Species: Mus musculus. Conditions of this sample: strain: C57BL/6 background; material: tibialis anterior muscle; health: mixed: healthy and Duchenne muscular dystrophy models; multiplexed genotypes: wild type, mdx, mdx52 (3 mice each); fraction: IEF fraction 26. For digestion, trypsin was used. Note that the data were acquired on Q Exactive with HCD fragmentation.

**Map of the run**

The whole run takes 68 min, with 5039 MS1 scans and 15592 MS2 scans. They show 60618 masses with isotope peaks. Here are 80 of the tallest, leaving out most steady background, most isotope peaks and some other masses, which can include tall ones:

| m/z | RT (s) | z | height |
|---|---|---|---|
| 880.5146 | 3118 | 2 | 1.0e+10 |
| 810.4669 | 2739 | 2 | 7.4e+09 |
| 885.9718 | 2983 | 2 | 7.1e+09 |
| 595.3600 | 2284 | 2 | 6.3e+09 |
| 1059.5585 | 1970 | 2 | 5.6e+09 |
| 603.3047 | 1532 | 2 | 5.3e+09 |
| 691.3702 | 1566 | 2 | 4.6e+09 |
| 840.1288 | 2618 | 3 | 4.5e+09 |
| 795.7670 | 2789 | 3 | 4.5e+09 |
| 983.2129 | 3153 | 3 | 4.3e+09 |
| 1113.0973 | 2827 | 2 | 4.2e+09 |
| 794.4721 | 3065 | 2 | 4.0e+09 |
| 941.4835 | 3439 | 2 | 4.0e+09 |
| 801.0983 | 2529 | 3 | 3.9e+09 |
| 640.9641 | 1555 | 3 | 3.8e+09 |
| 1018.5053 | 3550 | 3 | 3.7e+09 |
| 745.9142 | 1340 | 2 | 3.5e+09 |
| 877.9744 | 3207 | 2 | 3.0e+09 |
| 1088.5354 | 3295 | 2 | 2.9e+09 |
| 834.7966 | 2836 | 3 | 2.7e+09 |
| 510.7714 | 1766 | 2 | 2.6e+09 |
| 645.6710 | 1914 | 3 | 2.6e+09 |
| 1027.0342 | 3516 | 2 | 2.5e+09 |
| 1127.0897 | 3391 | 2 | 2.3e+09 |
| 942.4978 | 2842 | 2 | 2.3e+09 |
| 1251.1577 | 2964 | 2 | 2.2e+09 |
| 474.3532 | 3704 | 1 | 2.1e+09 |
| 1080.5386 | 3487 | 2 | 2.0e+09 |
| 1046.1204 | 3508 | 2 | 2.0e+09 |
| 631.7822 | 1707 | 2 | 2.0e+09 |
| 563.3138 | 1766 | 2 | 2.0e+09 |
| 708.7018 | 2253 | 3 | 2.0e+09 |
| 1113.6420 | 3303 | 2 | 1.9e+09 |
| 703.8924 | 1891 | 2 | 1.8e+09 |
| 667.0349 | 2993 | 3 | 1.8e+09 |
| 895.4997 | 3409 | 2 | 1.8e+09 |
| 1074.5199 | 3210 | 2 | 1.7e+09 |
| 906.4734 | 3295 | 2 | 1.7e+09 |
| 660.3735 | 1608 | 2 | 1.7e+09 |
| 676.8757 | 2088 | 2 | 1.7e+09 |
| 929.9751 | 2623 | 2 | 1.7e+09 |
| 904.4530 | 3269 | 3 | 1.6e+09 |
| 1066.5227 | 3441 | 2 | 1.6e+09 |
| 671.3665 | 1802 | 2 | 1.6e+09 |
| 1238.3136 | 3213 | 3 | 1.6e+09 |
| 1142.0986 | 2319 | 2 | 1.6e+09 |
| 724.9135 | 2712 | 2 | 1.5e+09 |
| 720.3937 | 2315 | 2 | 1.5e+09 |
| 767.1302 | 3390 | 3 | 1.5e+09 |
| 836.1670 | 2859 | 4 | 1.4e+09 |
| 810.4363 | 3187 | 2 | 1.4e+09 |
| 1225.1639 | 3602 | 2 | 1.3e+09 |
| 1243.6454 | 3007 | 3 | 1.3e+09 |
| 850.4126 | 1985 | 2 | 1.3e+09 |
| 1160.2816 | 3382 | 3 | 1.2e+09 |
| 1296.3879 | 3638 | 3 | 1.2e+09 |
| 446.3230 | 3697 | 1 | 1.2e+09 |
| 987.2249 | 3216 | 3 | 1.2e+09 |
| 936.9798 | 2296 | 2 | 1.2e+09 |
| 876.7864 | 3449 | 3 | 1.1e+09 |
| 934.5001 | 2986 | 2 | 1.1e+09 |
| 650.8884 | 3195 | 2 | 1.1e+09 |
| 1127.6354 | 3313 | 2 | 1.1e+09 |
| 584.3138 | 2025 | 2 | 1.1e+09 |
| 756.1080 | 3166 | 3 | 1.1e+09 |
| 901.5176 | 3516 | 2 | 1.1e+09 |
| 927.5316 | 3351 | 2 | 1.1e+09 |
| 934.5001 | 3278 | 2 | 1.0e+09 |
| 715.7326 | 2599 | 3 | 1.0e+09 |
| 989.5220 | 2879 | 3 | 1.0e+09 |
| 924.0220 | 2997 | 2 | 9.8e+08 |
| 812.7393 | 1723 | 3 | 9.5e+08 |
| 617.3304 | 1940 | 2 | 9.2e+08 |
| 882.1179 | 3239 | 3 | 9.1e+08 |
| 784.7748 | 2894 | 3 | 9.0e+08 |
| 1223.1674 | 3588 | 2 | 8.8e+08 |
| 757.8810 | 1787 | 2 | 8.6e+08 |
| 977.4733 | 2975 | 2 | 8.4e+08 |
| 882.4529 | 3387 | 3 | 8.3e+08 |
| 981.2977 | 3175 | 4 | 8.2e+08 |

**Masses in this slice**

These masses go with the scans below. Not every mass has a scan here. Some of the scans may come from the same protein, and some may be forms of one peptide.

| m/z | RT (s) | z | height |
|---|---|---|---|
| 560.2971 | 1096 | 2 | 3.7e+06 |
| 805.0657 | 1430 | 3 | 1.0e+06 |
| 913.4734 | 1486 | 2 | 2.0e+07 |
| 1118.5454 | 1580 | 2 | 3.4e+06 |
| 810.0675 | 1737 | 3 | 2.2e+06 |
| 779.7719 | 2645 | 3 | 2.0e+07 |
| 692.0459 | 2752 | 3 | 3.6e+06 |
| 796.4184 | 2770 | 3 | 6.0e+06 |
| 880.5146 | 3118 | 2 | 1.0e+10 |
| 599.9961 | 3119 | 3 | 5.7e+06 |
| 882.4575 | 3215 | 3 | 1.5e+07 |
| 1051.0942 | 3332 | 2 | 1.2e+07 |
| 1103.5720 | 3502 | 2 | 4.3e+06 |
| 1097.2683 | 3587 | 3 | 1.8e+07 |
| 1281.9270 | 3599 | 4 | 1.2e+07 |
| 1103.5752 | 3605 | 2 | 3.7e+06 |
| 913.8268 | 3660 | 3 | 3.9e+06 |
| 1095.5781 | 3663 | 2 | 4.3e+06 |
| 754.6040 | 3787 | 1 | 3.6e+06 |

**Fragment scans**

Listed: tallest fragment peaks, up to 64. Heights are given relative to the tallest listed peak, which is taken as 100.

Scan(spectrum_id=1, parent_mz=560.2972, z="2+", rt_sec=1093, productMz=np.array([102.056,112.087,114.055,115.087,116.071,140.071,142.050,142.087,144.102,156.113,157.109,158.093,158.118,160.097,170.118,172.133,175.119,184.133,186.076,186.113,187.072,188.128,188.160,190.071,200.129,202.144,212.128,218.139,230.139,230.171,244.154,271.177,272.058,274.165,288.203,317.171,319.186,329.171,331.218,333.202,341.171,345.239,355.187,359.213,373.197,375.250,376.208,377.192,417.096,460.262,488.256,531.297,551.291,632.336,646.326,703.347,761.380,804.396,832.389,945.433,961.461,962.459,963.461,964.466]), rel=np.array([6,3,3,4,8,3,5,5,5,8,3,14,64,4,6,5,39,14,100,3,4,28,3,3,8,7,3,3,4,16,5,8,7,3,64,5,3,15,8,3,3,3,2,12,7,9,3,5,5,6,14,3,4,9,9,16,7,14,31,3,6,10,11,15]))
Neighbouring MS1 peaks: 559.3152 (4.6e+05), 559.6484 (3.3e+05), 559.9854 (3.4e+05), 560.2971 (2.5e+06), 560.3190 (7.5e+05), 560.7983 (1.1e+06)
Explained peaks:
mz,ion
175.119,y1 +R
288.203,y2 +L
632.336,y6
761.380,y7 +E
359.213,b1 +[TMT6plex]-E
488.256,b2 +E
646.326,b4 +AS
703.347,b5 +G
832.389,b6 +E
157.109,y1-H2O
158.093,y1-NH3
271.177,y2-NH3
331.218,a1
460.262,a2
531.297,a3
804.396,a6
551.291,p-H2O^2
102.056,imm. E
112.087,imm. R-NH3
230.171,intact tag
Match: [TMT6plex]-EEASGELR
ID confidence: secure
Also possible: none

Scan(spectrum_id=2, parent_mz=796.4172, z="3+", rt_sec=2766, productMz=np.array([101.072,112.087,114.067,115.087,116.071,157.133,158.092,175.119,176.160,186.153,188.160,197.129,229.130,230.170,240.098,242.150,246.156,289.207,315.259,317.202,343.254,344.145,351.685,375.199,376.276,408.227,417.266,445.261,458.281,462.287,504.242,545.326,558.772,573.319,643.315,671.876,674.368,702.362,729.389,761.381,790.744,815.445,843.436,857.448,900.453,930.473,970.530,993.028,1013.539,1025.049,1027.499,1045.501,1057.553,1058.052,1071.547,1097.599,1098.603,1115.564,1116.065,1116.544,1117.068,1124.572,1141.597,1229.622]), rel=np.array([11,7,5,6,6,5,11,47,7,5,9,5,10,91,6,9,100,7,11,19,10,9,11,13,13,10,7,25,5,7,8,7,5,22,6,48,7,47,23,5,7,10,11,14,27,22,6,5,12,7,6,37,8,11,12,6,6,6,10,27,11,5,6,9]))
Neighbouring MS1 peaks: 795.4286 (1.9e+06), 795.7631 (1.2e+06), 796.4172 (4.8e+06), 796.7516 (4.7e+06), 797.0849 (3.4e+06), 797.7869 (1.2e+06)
Explained peaks:
mz,ion
175.119,y1 +R
246.156,y2 +A
375.199,y3 +E
504.242,y4 +E
671.876,y12^2
729.389,y13^2 +D
317.202,b1 +[TMT6plex]-S
445.261,b2 +Q
573.319,b3 +Q
702.362,b4 +E
815.445,b5 +L
930.473,b6 +D
1045.501,b7 +D
1116.544,b8 +A
1229.622,b9 +L
1071.547,b17^2
158.092,y1-NH3
229.130,y2-NH3
643.315,y5-NH3
900.453,y8-NH3
1013.539,y9-NH3
1141.597,y10-NH3
1027.499,b7-H2O
289.207,a1
417.266,a2
545.326,a3
674.368,a4
790.744,p-NH3^3
242.150,internal LQ
344.145,internal LDD
101.072,imm. Q
112.087,imm. R-NH3
230.170,intact tag
Match: [TMT6plex]-SQQELDDALQIGSLREEAR
ID confidence: secure
Also possible: none

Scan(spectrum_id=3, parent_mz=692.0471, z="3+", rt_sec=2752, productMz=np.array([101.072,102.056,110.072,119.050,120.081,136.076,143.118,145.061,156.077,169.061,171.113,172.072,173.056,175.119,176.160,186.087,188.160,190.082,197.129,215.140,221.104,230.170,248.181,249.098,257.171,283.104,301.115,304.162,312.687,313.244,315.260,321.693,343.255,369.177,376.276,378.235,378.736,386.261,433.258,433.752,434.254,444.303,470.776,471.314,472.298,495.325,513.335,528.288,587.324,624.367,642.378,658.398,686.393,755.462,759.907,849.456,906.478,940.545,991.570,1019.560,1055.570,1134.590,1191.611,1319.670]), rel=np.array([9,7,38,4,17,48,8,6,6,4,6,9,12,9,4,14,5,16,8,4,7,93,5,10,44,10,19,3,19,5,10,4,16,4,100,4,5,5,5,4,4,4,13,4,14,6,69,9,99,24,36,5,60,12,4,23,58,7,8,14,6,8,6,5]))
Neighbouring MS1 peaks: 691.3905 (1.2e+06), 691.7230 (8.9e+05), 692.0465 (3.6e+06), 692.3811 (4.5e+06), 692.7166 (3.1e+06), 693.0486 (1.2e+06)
Explained peaks:
mz,ion
376.276,y1 +K[TMT6plex]
513.335,y2 +H
257.171,y2^2
642.378,y3 +E
321.693,y3^2
755.462,y4 +I
378.235,y4^2
940.545,y6 +GQ
470.776,y6^2
1055.570,y7 +N[Deamidated]
528.288,y7^2
343.255,b1 +[TMT6plex]-I
472.298,b2 +E
587.324,b3 +D
686.393,b4 +V
849.456,b5 +Y
906.478,b6 +G
1019.560,b7 +L
1134.590,b8 +N[Deamidated]
1191.611,b9 +G
1319.670,b10 +Q
495.325,y2-H2O
624.367,y3-H2O
312.687,y3-H2O^2
433.258,y5-H2O^2
433.752,y5-NH3^2
315.260,a1
444.303,a2
658.398,a4
991.570,a7
143.118,internal GL-CO
145.061,internal N[Deamidated]G-CO
171.113,internal GL
173.056,internal N[Deamidated]G
186.087,internal GQ
301.115,internal N[Deamidated]GQ
101.072,imm. Q
102.056,imm. E
110.072,imm. H
136.076,imm. Y
230.170,intact tag
434.254,y5-NH3^2+i
Match: [TMT6plex]-IEDVYGLN[Deamidated]GQIEHK[TMT6plex]
ID confidence: secure
Also possible: none

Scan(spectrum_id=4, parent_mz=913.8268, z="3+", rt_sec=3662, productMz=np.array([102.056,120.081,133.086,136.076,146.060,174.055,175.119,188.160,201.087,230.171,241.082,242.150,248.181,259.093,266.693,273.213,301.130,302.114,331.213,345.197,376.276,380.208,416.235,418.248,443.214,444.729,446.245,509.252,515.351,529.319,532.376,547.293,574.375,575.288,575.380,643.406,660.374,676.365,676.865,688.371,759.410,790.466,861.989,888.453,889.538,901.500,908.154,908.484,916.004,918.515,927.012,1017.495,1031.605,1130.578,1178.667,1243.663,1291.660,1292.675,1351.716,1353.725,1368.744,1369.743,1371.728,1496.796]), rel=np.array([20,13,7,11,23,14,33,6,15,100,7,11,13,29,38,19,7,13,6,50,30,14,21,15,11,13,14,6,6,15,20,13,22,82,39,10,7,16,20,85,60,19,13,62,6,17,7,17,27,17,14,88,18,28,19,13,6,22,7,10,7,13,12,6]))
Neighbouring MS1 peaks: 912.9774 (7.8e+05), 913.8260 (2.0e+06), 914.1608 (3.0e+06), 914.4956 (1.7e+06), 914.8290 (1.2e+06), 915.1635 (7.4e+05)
Explained peaks:
mz,ion
175.119,y1 +R
532.376,y2 +K[TMT6plex]
266.693,y2^2
331.213,y3^2 +E
790.466,y4 +E
918.515,y5 +Q
1031.605,y6 +L
1178.667,y7 +F
1368.744,y8 +W[Trp->Kynurenin]
1496.796,y9 +Q
861.989,y11^2 +LL
345.197,b1 +[TMT6plex]-D
446.245,b2 +T
575.288,b3 +E
688.371,b4 +L
759.410,b5 +A
888.453,b6 +E
1017.495,b7 +E
1130.578,b8 +L
1243.663,b9 +L
1371.728,b10 +Q
515.351,y2-NH3
643.406,y3-H2O
901.500,y5-NH3
1351.716,y8-NH3
676.365,y8-NH3^2
418.248,a2
547.293,a3
660.374,a4
908.154,p-NH3^3
201.087,internal AE
241.082,internal EE-H2O
242.150,internal LQ
259.093,internal EE
443.214,internal ELAE
102.056,imm. E
120.081,imm. F
230.171,intact tag
676.865,y8-NH3^2+i
908.484,p-NH3^3+i
Match: [TMT6plex]-DTELAEELLQW[Trp->Kynurenin]FLQEEK[TMT6plex]R
ID confidence: probable
Also possible: none

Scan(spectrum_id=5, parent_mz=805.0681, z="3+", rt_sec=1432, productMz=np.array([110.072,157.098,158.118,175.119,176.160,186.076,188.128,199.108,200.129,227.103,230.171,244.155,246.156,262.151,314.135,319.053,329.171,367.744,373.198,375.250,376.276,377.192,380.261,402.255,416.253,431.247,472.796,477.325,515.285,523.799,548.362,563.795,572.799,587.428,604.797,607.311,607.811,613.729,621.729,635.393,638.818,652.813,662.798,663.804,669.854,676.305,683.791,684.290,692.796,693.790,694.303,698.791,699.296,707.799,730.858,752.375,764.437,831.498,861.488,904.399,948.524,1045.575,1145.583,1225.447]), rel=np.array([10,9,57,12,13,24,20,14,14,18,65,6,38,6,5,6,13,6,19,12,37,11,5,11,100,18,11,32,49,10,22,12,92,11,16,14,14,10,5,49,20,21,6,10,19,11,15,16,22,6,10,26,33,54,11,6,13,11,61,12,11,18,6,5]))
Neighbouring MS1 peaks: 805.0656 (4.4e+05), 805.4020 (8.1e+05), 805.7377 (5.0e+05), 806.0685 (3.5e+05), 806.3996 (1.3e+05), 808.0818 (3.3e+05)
Explained peaks:
mz,ion
376.276,y1 +K[TMT6plex]
477.325,y2 +T
548.362,y3 +A
635.393,y4 +S
764.437,y5 +E
861.488,y6 +P
431.247,y6^2
948.524,y7 +S
1045.575,y8 +P
587.428,b1 +[TMT6plex]-K[TMT6plex]
831.498,b3 +ED
416.253,b3^2
604.797,b6^2 +M[Oxidation]DD
676.305,b7-NH3^2
314.135,internal SPE
230.171,intact tag
Match: [TMT6plex]-K[TMT6plex]EDM[Oxidation]DDC[Carbamidomethyl]PSPESATK[TMT6plex]
ID confidence: secure
Also possible: none

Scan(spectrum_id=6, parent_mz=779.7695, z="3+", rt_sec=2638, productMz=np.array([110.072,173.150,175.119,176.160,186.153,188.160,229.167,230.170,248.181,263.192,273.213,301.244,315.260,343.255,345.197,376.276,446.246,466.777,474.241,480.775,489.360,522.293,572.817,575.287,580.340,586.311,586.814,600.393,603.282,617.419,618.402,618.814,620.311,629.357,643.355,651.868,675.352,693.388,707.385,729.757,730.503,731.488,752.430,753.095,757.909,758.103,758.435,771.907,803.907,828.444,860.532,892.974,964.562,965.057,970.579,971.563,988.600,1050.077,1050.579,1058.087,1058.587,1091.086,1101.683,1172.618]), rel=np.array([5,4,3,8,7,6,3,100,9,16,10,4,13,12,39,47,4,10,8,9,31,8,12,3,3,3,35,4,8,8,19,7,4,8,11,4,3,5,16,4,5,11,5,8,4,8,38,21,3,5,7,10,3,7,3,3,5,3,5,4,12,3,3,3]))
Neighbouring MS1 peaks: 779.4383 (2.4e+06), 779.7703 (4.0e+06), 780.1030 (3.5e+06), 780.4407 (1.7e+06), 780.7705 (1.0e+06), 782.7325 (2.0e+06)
Explained peaks:
mz,ion
376.276,y1 +K[TMT6plex]
489.360,y2 +L
618.402,y3 +Q[Deamidated]
731.488,y4 +I
860.532,y5 +E
1101.683,y7 +LQ
345.197,b1 +[TMT6plex]-D
474.241,b2 +E
603.282,b3 +E
480.775,b4^2 +K[TMT6plex]
618.814,b6^2 +M[Oxidation]E
675.352,b7^2 +L
803.907,b9^2 +QE
600.393,y3-H2O
970.579,y6-H2O
971.563,y6-NH3
1172.618,b6-CH4SO
446.246,a2
575.287,a3
758.435,p-CH4SO^3
230.170,intact tag
Match: [TMT6plex]-DEEK[TMT6plex]M[Oxidation]ELQEIQ[Deamidated]LK[TMT6plex]
ID confidence: uncertain
Also possible: [TMT6plex]-DEEK[TMT6plex]M[Oxidation]EIQEIQ[Deamidated]LK[TMT6plex] [uncertain]
The sequence fits with Ile and with Leu.

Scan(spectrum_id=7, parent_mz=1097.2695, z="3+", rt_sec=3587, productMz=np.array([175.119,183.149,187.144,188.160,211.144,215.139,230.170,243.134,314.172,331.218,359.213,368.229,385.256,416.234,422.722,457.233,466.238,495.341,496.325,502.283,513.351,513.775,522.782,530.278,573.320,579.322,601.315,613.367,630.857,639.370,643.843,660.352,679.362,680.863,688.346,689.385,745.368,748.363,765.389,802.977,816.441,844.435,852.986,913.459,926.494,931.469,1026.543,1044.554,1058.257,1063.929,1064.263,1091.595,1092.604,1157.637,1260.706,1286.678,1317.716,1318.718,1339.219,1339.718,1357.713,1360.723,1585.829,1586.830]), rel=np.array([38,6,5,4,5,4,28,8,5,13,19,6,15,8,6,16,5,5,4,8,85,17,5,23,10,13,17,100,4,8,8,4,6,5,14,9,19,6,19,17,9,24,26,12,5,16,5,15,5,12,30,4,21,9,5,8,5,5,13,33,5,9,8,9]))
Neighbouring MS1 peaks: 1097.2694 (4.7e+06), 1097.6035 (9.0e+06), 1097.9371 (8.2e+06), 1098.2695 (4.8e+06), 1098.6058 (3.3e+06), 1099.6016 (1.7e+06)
Explained peaks:
mz,ion
175.119,y1 +R
385.256,y3 +PL
613.367,y4 +K[Succinyl]
926.494,y7 +PTD
689.385,y11^2
852.986,y14^2 +TIL
359.213,b1 +[TMT6plex]-E
416.234,b2 +G
530.278,b3 +N
601.315,b4 +A
688.346,b5 +S
745.368,b6 +G
844.435,b7 +V
931.469,b8 +S
1044.554,b9 +L
1157.637,b10 +L
1286.678,b11 +E
1357.713,b12 +A
1585.829,b14 +LD
1339.219,b24^2
368.229,y3-NH3
1360.723,y11-NH3
680.863,y11-NH3^2
913.459,b8-H2O
1026.543,b9-H2O
1339.718,b12-H2O
331.218,a1
502.283,a3
573.320,a4
660.352,a5
816.441,a7
1091.595,p-NH3^3
183.149,internal LP-CO
187.144,internal TI-CO
211.144,internal LP
215.139,internal TI
243.134,internal LE
314.172,internal LEA
230.170,intact tag
1586.830,b14+i
Match: [TMT6plex]-EGNASGVSLLEALDTILPPTRPTDK[Succinyl]PLR
ID confidence: probable
Also possible: none

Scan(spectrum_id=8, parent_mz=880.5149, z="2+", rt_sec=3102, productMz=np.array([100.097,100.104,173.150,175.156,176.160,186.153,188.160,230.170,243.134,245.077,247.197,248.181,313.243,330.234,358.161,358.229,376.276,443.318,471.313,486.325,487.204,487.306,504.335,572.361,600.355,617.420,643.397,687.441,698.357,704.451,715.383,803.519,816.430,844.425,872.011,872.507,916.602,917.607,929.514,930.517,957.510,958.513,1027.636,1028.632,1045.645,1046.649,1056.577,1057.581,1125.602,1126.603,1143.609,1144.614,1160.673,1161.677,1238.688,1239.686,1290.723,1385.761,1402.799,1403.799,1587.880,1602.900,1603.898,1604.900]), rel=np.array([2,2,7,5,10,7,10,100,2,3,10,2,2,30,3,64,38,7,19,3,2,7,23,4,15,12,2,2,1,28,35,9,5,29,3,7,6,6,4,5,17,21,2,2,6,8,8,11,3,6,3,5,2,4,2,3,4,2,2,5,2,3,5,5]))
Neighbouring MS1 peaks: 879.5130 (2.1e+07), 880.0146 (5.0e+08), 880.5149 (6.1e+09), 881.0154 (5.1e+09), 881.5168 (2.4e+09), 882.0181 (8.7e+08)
Explained peaks:
mz,ion
376.276,y1 +K[TMT6plex]
504.335,y2 +Q
617.420,y3 +L
704.451,y4 +S
803.519,y5 +V
916.602,y6 +L
1045.645,y7 +E
1160.673,y8 +D
1402.799,y10 +LE
358.229,b1 +[TMT6plex]-Q
471.313,b2 +L
600.355,b3 +E
715.383,b4 +D
844.425,b5 +E
957.510,b6 +L
1056.577,b7 +V
1143.609,b8 +S
486.325,y2-H2O
487.306,y2-NH3
1027.636,y7-H2O
1385.761,y10-NH3
698.357,b4-NH3
1125.602,b8-H2O
1238.688,b9-H2O
330.234,a1
443.318,a2
572.361,a3
816.430,a5
929.514,a6
243.134,internal LE
245.077,internal ED
358.161,internal LED
487.204,internal LEDE
230.170,intact tag
917.607,y6+i
930.517,a6+i
1028.632,y7-H2O+i
1239.686,b9-H2O+i
Match: [TMT6plex]-QLEDELVSLQK[TMT6plex]
ID confidence: secure
Also possible: none

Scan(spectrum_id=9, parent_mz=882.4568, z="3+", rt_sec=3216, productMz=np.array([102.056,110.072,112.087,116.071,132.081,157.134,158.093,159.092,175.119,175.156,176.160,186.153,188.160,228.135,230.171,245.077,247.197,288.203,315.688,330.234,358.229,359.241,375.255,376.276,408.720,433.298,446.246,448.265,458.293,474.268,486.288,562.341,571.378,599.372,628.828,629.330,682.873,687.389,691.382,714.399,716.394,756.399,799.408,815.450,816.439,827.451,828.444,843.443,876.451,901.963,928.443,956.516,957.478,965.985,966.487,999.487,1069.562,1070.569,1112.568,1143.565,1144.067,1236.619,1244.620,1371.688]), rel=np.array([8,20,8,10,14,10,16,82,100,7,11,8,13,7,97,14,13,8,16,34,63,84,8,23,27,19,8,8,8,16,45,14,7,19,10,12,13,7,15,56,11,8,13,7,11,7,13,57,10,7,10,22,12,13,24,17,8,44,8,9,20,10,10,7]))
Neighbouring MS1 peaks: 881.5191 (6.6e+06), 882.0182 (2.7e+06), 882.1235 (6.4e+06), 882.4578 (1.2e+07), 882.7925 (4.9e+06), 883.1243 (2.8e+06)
Explained peaks:
mz,ion
175.119,y1 +R
288.203,y2 +L
359.241,y3 +A
474.268,y4 +D
315.688,y5^2 +R
816.439,y7 +GE
408.720,y7^2
965.985,y17^2
1144.067,y20^2 +QLD
358.229,b1 +[TMT6plex]-Q
486.288,b2 +Q
599.372,b3 +L
714.399,b4 +D
843.443,b5 +E
1070.569,b7 +LN
1143.565,b18^2
158.093,y1-NH3
799.408,y7-NH3
928.443,y8-NH3
999.487,y9-NH3
1112.568,y10-NH3
1371.688,y13-NH3
957.478,y17-NH3^2
330.234,a1
458.293,a2
571.378,a3
815.450,a5
876.451,p-NH3^3
228.135,internal LN
245.077,internal DE
102.056,imm. E
112.087,imm. R-NH3
159.092,imm. W
230.171,intact tag
966.487,y17^2+i
Match: [TMT6plex]-QQLDELNWSTALAEGERDALR selected as M+1
ID confidence: secure
Also possible: none

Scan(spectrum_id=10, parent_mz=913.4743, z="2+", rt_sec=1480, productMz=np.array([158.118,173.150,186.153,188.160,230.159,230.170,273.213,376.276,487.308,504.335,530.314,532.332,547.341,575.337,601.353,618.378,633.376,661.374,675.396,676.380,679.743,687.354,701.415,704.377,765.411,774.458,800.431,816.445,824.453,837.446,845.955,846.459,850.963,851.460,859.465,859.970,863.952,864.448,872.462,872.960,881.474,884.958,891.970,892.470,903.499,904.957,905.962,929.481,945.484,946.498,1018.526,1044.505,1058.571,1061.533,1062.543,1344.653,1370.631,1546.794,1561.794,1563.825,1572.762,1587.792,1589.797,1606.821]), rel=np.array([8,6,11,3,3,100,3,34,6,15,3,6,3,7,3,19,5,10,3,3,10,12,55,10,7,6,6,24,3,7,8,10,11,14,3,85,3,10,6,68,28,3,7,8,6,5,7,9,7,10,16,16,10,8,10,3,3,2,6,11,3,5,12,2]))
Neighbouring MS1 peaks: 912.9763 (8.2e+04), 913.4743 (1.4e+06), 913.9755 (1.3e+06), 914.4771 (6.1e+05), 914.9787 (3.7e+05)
Explained peaks: none made
Match: no peptide assigned

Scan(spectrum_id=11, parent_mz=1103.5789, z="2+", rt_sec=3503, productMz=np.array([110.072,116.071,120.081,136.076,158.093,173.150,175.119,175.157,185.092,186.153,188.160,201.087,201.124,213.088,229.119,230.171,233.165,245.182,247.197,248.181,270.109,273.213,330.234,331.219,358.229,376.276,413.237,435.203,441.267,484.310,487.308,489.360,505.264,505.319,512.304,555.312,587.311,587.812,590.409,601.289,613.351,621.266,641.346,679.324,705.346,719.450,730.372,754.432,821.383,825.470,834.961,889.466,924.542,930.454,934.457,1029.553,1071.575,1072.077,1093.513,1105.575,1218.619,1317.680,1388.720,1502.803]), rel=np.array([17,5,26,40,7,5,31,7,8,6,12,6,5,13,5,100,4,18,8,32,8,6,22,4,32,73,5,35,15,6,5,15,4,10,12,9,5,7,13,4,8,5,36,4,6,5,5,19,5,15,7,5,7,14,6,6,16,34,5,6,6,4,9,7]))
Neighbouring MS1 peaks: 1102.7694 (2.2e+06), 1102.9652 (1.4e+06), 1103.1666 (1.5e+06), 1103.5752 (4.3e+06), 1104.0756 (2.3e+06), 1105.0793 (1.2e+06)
Explained peaks:
mz,ion
175.119,y1 +R
435.203,y3 +ME
621.266,y5 +AD
821.383,y7 +TV
1218.619,y11
1317.680,y12 +V
1388.720,y13 +A
358.229,b1 +[TMT6plex]-Q
505.264,b2 +M[Oxidation]
705.346,b4 +AE
889.466,b6 +IA
158.093,y1-NH3
441.267,b2-CH4SO
512.304,b3-CH4SO
641.346,b4-CH4SO
754.432,b5-CH4SO
825.470,b6-CH4SO
924.542,b7-CH4SO
330.234,a1
1071.575,p-CH4SO^2
413.237,internal EIAV
230.171,intact tag
1072.077,p-CH4SO^2+i
Match: [TMT6plex]-QM[Oxidation]AEIAVNAVLTVADMER
ID confidence: secure
Also possible: none

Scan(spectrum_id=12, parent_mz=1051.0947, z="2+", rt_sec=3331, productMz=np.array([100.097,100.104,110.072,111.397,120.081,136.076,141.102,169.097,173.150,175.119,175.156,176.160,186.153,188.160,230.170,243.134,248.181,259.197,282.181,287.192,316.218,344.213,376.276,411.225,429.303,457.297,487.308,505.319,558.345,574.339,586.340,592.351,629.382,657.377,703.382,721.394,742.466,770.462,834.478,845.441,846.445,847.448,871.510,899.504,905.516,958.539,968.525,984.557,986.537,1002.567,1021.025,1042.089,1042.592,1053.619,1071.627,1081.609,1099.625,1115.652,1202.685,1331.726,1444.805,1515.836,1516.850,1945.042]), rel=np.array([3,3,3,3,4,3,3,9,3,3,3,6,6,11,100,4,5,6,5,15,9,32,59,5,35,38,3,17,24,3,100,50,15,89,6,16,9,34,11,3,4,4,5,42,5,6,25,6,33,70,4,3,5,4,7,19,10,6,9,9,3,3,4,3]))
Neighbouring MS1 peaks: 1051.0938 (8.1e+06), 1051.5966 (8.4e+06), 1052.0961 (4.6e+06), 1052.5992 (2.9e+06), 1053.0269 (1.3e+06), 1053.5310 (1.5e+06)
Explained peaks:
mz,ion
376.276,y1 +K[TMT6plex]
505.319,y2 +E
592.351,y3 +S
721.394,y4 +E
834.478,y5 +L
905.516,y6 +A
1002.567,y7 +P
1115.652,y8 +L
1202.685,y9 +S
1331.726,y10 +E
1444.805,y11 +I
1515.836,y12 +A
287.192,b1 +[TMT6plex]-G
344.213,b2 +G
457.297,b3 +L
586.340,b4 +E
657.377,b5 +A
770.462,b6 +I
899.504,b7 +E
986.537,b8 +S
1099.625,b9 +L
487.308,y2-H2O
574.339,y3-H2O
703.382,y4-H2O
984.557,y7-H2O
968.525,b8-H2O
1081.609,b9-H2O
259.197,a1
316.218,a2
429.303,a3
558.345,a4
629.382,a5
742.466,a6
871.510,a7
958.539,a8
1071.627,a9
1042.089,p-H2O^2
141.102,internal PA-CO
169.097,internal PA
243.134,internal LE
282.181,internal LPA
411.225,internal PALE
230.170,intact tag
1042.592,p-H2O^2+i
1516.850,y12+i
Match: [TMT6plex]-GGLEAIESLPALESEK[TMT6plex]
ID confidence: secure
Also possible: none

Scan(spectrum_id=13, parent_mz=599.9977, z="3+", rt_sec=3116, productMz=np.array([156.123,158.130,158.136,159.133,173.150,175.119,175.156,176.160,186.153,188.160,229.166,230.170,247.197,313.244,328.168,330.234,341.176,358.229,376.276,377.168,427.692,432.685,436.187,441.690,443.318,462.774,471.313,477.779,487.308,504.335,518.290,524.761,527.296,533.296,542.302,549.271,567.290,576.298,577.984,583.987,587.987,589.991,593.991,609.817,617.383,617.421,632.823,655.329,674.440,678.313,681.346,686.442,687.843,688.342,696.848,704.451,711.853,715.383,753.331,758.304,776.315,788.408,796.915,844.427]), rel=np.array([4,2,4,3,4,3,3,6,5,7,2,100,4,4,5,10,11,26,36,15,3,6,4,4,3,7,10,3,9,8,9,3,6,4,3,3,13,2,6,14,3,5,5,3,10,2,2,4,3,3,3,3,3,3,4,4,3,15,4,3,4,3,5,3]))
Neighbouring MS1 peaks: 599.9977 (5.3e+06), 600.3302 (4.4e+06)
Explained peaks: none made
Match: no confident match

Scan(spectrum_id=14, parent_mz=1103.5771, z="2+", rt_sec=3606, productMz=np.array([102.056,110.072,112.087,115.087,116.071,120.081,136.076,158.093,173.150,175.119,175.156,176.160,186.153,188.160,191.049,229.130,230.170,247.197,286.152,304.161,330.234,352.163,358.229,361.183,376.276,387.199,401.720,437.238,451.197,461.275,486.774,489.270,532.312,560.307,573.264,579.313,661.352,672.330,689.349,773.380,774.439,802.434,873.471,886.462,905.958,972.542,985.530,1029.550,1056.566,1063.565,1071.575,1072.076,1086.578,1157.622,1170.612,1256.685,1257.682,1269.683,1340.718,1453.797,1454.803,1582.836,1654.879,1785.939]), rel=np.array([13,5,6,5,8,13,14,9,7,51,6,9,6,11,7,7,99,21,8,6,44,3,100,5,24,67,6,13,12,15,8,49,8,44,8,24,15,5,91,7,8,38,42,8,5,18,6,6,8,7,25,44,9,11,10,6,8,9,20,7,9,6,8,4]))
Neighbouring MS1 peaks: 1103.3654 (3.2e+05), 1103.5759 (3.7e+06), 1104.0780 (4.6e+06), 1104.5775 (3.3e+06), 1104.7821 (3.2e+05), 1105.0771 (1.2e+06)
Explained peaks:
mz,ion
175.119,y1 +R
304.161,y2 +E
451.197,y3 +M[Oxidation]
358.229,b1 +[TMT6plex]-Q
489.270,b2 +M
560.307,b3 +A
689.349,b4 +E
802.434,b5 +I
873.471,b6 +A
972.542,b7 +V
1086.578,b8 +N
1157.622,b9 +A
1256.685,b10 +V
158.093,y1-NH3
286.152,y2-H2O
387.199,y3-CH4SO
573.264,y5-CH4SO
773.380,y7-CH4SO
886.462,y8-CH4SO
985.530,y9-CH4SO
1056.566,y10-CH4SO
1170.612,y11-CH4SO
1269.683,y12-CH4SO
1340.718,y13-CH4SO
1582.836,y15-CH4SO
672.330,b4-NH3
1453.797,b12-NH3
330.234,a1
461.275,a2
532.312,a3
661.352,a4
774.439,a5
1071.575,p-CH4SO^2
102.056,imm. E
112.087,imm. R-NH3
230.170,intact tag
1072.076,p-CH4SO^2+i
1257.682,b10+i
1454.803,b12-NH3+i
Match: [TMT6plex]-QMAEIAVNAVLTVADM[Oxidation]ER
ID confidence: secure
Also possible: none

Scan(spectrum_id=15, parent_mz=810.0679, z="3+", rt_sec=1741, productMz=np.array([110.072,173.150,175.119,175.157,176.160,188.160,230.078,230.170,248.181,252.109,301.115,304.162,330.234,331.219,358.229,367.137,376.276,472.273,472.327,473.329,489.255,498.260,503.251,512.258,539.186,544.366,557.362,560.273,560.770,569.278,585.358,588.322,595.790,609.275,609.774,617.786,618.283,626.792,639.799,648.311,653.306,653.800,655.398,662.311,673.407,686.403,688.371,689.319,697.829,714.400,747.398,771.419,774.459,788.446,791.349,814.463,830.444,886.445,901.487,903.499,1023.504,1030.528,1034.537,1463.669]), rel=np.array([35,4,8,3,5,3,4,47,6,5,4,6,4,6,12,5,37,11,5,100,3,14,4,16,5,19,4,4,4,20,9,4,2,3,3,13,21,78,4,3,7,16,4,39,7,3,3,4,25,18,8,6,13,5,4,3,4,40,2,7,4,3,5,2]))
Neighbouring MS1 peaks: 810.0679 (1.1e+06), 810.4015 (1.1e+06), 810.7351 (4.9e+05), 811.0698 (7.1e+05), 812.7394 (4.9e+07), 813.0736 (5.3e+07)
Explained peaks:
mz,ion
376.276,y1 +K[TMT6plex]
473.329,y2 +P
544.366,y3 +A
673.407,y4 +E
774.459,y5 +T
903.499,y6 +E
1034.537,y7 +M
358.229,b1 +[TMT6plex]-Q
472.273,b2 +N
585.358,b3 +L
714.400,b4 +E
771.419,b5 +G
886.445,b6 +D
1023.504,b7 +H
512.258,b7^2
569.278,b8^2 +N
626.792,b9^2 +D
662.311,b10^2 +A
697.829,b11^2 +A
655.398,y4-H2O
503.251,b7-H2O^2
560.273,b8-H2O^2
560.770,b8-NH3^2
617.786,b9-H2O^2
618.283,b9-NH3^2
653.306,b10-H2O^2
653.800,b10-NH3^2
689.319,b11-NH3^2
330.234,a1
557.362,a3
686.403,a4
230.078,internal ND
252.109,internal HN
301.115,internal NDA
367.137,internal DHN
110.072,imm. H
230.170,intact tag
Match: [TMT6plex]-QNLEGDHNDAAMETEAPK[TMT6plex]
ID confidence: secure
Also possible: none

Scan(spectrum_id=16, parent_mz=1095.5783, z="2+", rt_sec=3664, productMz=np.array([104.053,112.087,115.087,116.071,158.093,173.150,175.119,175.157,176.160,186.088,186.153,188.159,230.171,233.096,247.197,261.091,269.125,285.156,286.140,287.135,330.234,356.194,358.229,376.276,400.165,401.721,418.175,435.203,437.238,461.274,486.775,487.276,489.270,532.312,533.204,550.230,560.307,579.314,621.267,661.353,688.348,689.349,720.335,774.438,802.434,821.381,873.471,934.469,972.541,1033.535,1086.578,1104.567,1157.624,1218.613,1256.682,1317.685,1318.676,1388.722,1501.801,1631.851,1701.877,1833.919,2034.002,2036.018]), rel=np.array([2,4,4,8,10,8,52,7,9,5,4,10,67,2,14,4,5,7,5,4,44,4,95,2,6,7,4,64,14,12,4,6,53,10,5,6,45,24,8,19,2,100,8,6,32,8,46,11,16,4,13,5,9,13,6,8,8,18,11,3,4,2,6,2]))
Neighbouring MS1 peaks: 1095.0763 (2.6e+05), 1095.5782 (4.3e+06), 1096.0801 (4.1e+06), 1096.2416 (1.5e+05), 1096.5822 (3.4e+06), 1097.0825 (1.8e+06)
Compared with scan 14, the neutral mass is about 16.00 Da lighter. The peaks in common include that scan's b4, b5, b6, b7, b8, b9, b10 and y1. Shifted by that mass: scan 14's y3 to 435.203.
Explained peaks:
mz,ion
175.119,y1 +R
435.203,y3 +ME
550.230,y4 +D
621.267,y5 +A
720.335,y6 +V
821.381,y7 +T
934.469,y8 +L
1033.535,y9 +V
1104.567,y10 +A
1218.613,y11 +N
1317.685,y12 +V
1388.722,y13 +A
1501.801,y14 +I
1701.877,y16 +AE
358.229,b1 +[TMT6plex]-Q
489.270,b2 +M
560.307,b3 +A
689.349,b4 +E
802.434,b5 +I
873.471,b6 +A
972.541,b7 +V
1086.578,b8 +N
1157.624,b9 +A
1256.682,b10 +V
158.093,y1-NH3
287.135,y2-NH3
418.175,y3-NH3
533.204,y4-NH3
330.234,a1
461.274,a2
532.312,a3
661.353,a4
774.438,a5
186.088,internal NA
233.096,internal ME-CO
261.091,internal ME
285.156,internal AVN
286.140,internal VAD
356.194,internal AVNA
104.053,imm. M
112.087,imm. R-NH3
230.171,intact tag
Match: [TMT6plex]-QMAEIAVNAVLTVADMER
ID confidence: secure
Also possible: none

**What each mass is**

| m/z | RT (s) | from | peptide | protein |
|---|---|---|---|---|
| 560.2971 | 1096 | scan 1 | [TMT6plex]-EEASGELR | Synm |
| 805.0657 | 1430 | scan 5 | [TMT6plex]-K[TMT6plex]EDM[Oxidation]DDC[Carbamidomethyl]PSPESATK[TMT6plex] | Tacc2 |
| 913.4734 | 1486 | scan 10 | unknown | - |
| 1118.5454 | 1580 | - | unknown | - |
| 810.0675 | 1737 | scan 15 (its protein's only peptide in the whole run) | [TMT6plex]-QNLEGDHNDAAMETEAPK[TMT6plex] | Hspa4l (rests on one peptide) |
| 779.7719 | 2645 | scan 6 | [TMT6plex]-DEEK[TMT6plex]M[Oxidation]ELQEIQ[Deamidated]LK[TMT6plex] (I or L uncertain) | Tpm1 (or a close relative) |
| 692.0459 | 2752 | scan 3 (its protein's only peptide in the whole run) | [TMT6plex]-IEDVYGLN[Deamidated]GQIEHK[TMT6plex] | Ldah (rests on one peptide) |
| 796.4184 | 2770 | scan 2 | [TMT6plex]-SQQELDDALQIGSLREEAR | Tacc2 |
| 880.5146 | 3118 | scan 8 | [TMT6plex]-QLEDELVSLQK[TMT6plex] | Tpm1 |
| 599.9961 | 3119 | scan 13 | unknown | - |
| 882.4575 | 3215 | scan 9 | [TMT6plex]-QQLDELNWSTALAEGERDALR selected as M+1 | Synm |
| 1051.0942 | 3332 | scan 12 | [TMT6plex]-GGLEAIESLPALESEK[TMT6plex] | Tacc2 |
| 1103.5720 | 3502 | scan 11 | [TMT6plex]-QM[Oxidation]AEIAVNAVLTVADMER | Cct5 |
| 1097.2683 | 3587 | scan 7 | [TMT6plex]-EGNASGVSLLEALDTILPPTRPTDK[Succinyl]PLR | Eef1a2 |
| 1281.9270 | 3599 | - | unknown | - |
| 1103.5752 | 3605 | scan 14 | [TMT6plex]-QMAEIAVNAVLTVADM[Oxidation]ER | Cct5 |
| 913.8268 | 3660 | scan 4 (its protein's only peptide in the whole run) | [TMT6plex]-DTELAEELLQW[Trp->Kynurenin]FLQEEK[TMT6plex]R | Cltc (rests on one peptide) |
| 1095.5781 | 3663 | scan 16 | [TMT6plex]-QMAEIAVNAVLTVADMER | Cct5 |
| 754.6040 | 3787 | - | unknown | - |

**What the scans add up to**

- Scans 1 and 9: 2 peptides of Synemin (Synm, Q70IV5). These scans cover residues 69-89 and 910-917 of its 1561 residues.
- Scans 2, 5 and 12: 3 peptides of Transforming, acidic coiled-coil containing protein 2 (Tacc2, E9Q8T1). These scans cover residues 219-233, 667-682 and 947-965 of its 2879 residues.
- Scans 6 and 8: 2 peptides of Tropomyosin alpha-1 chain (Tpm1, P58771). These scans cover residues 38-48 and 137-149 of its 284 residues. 1 of the peptides could also come from a close relative.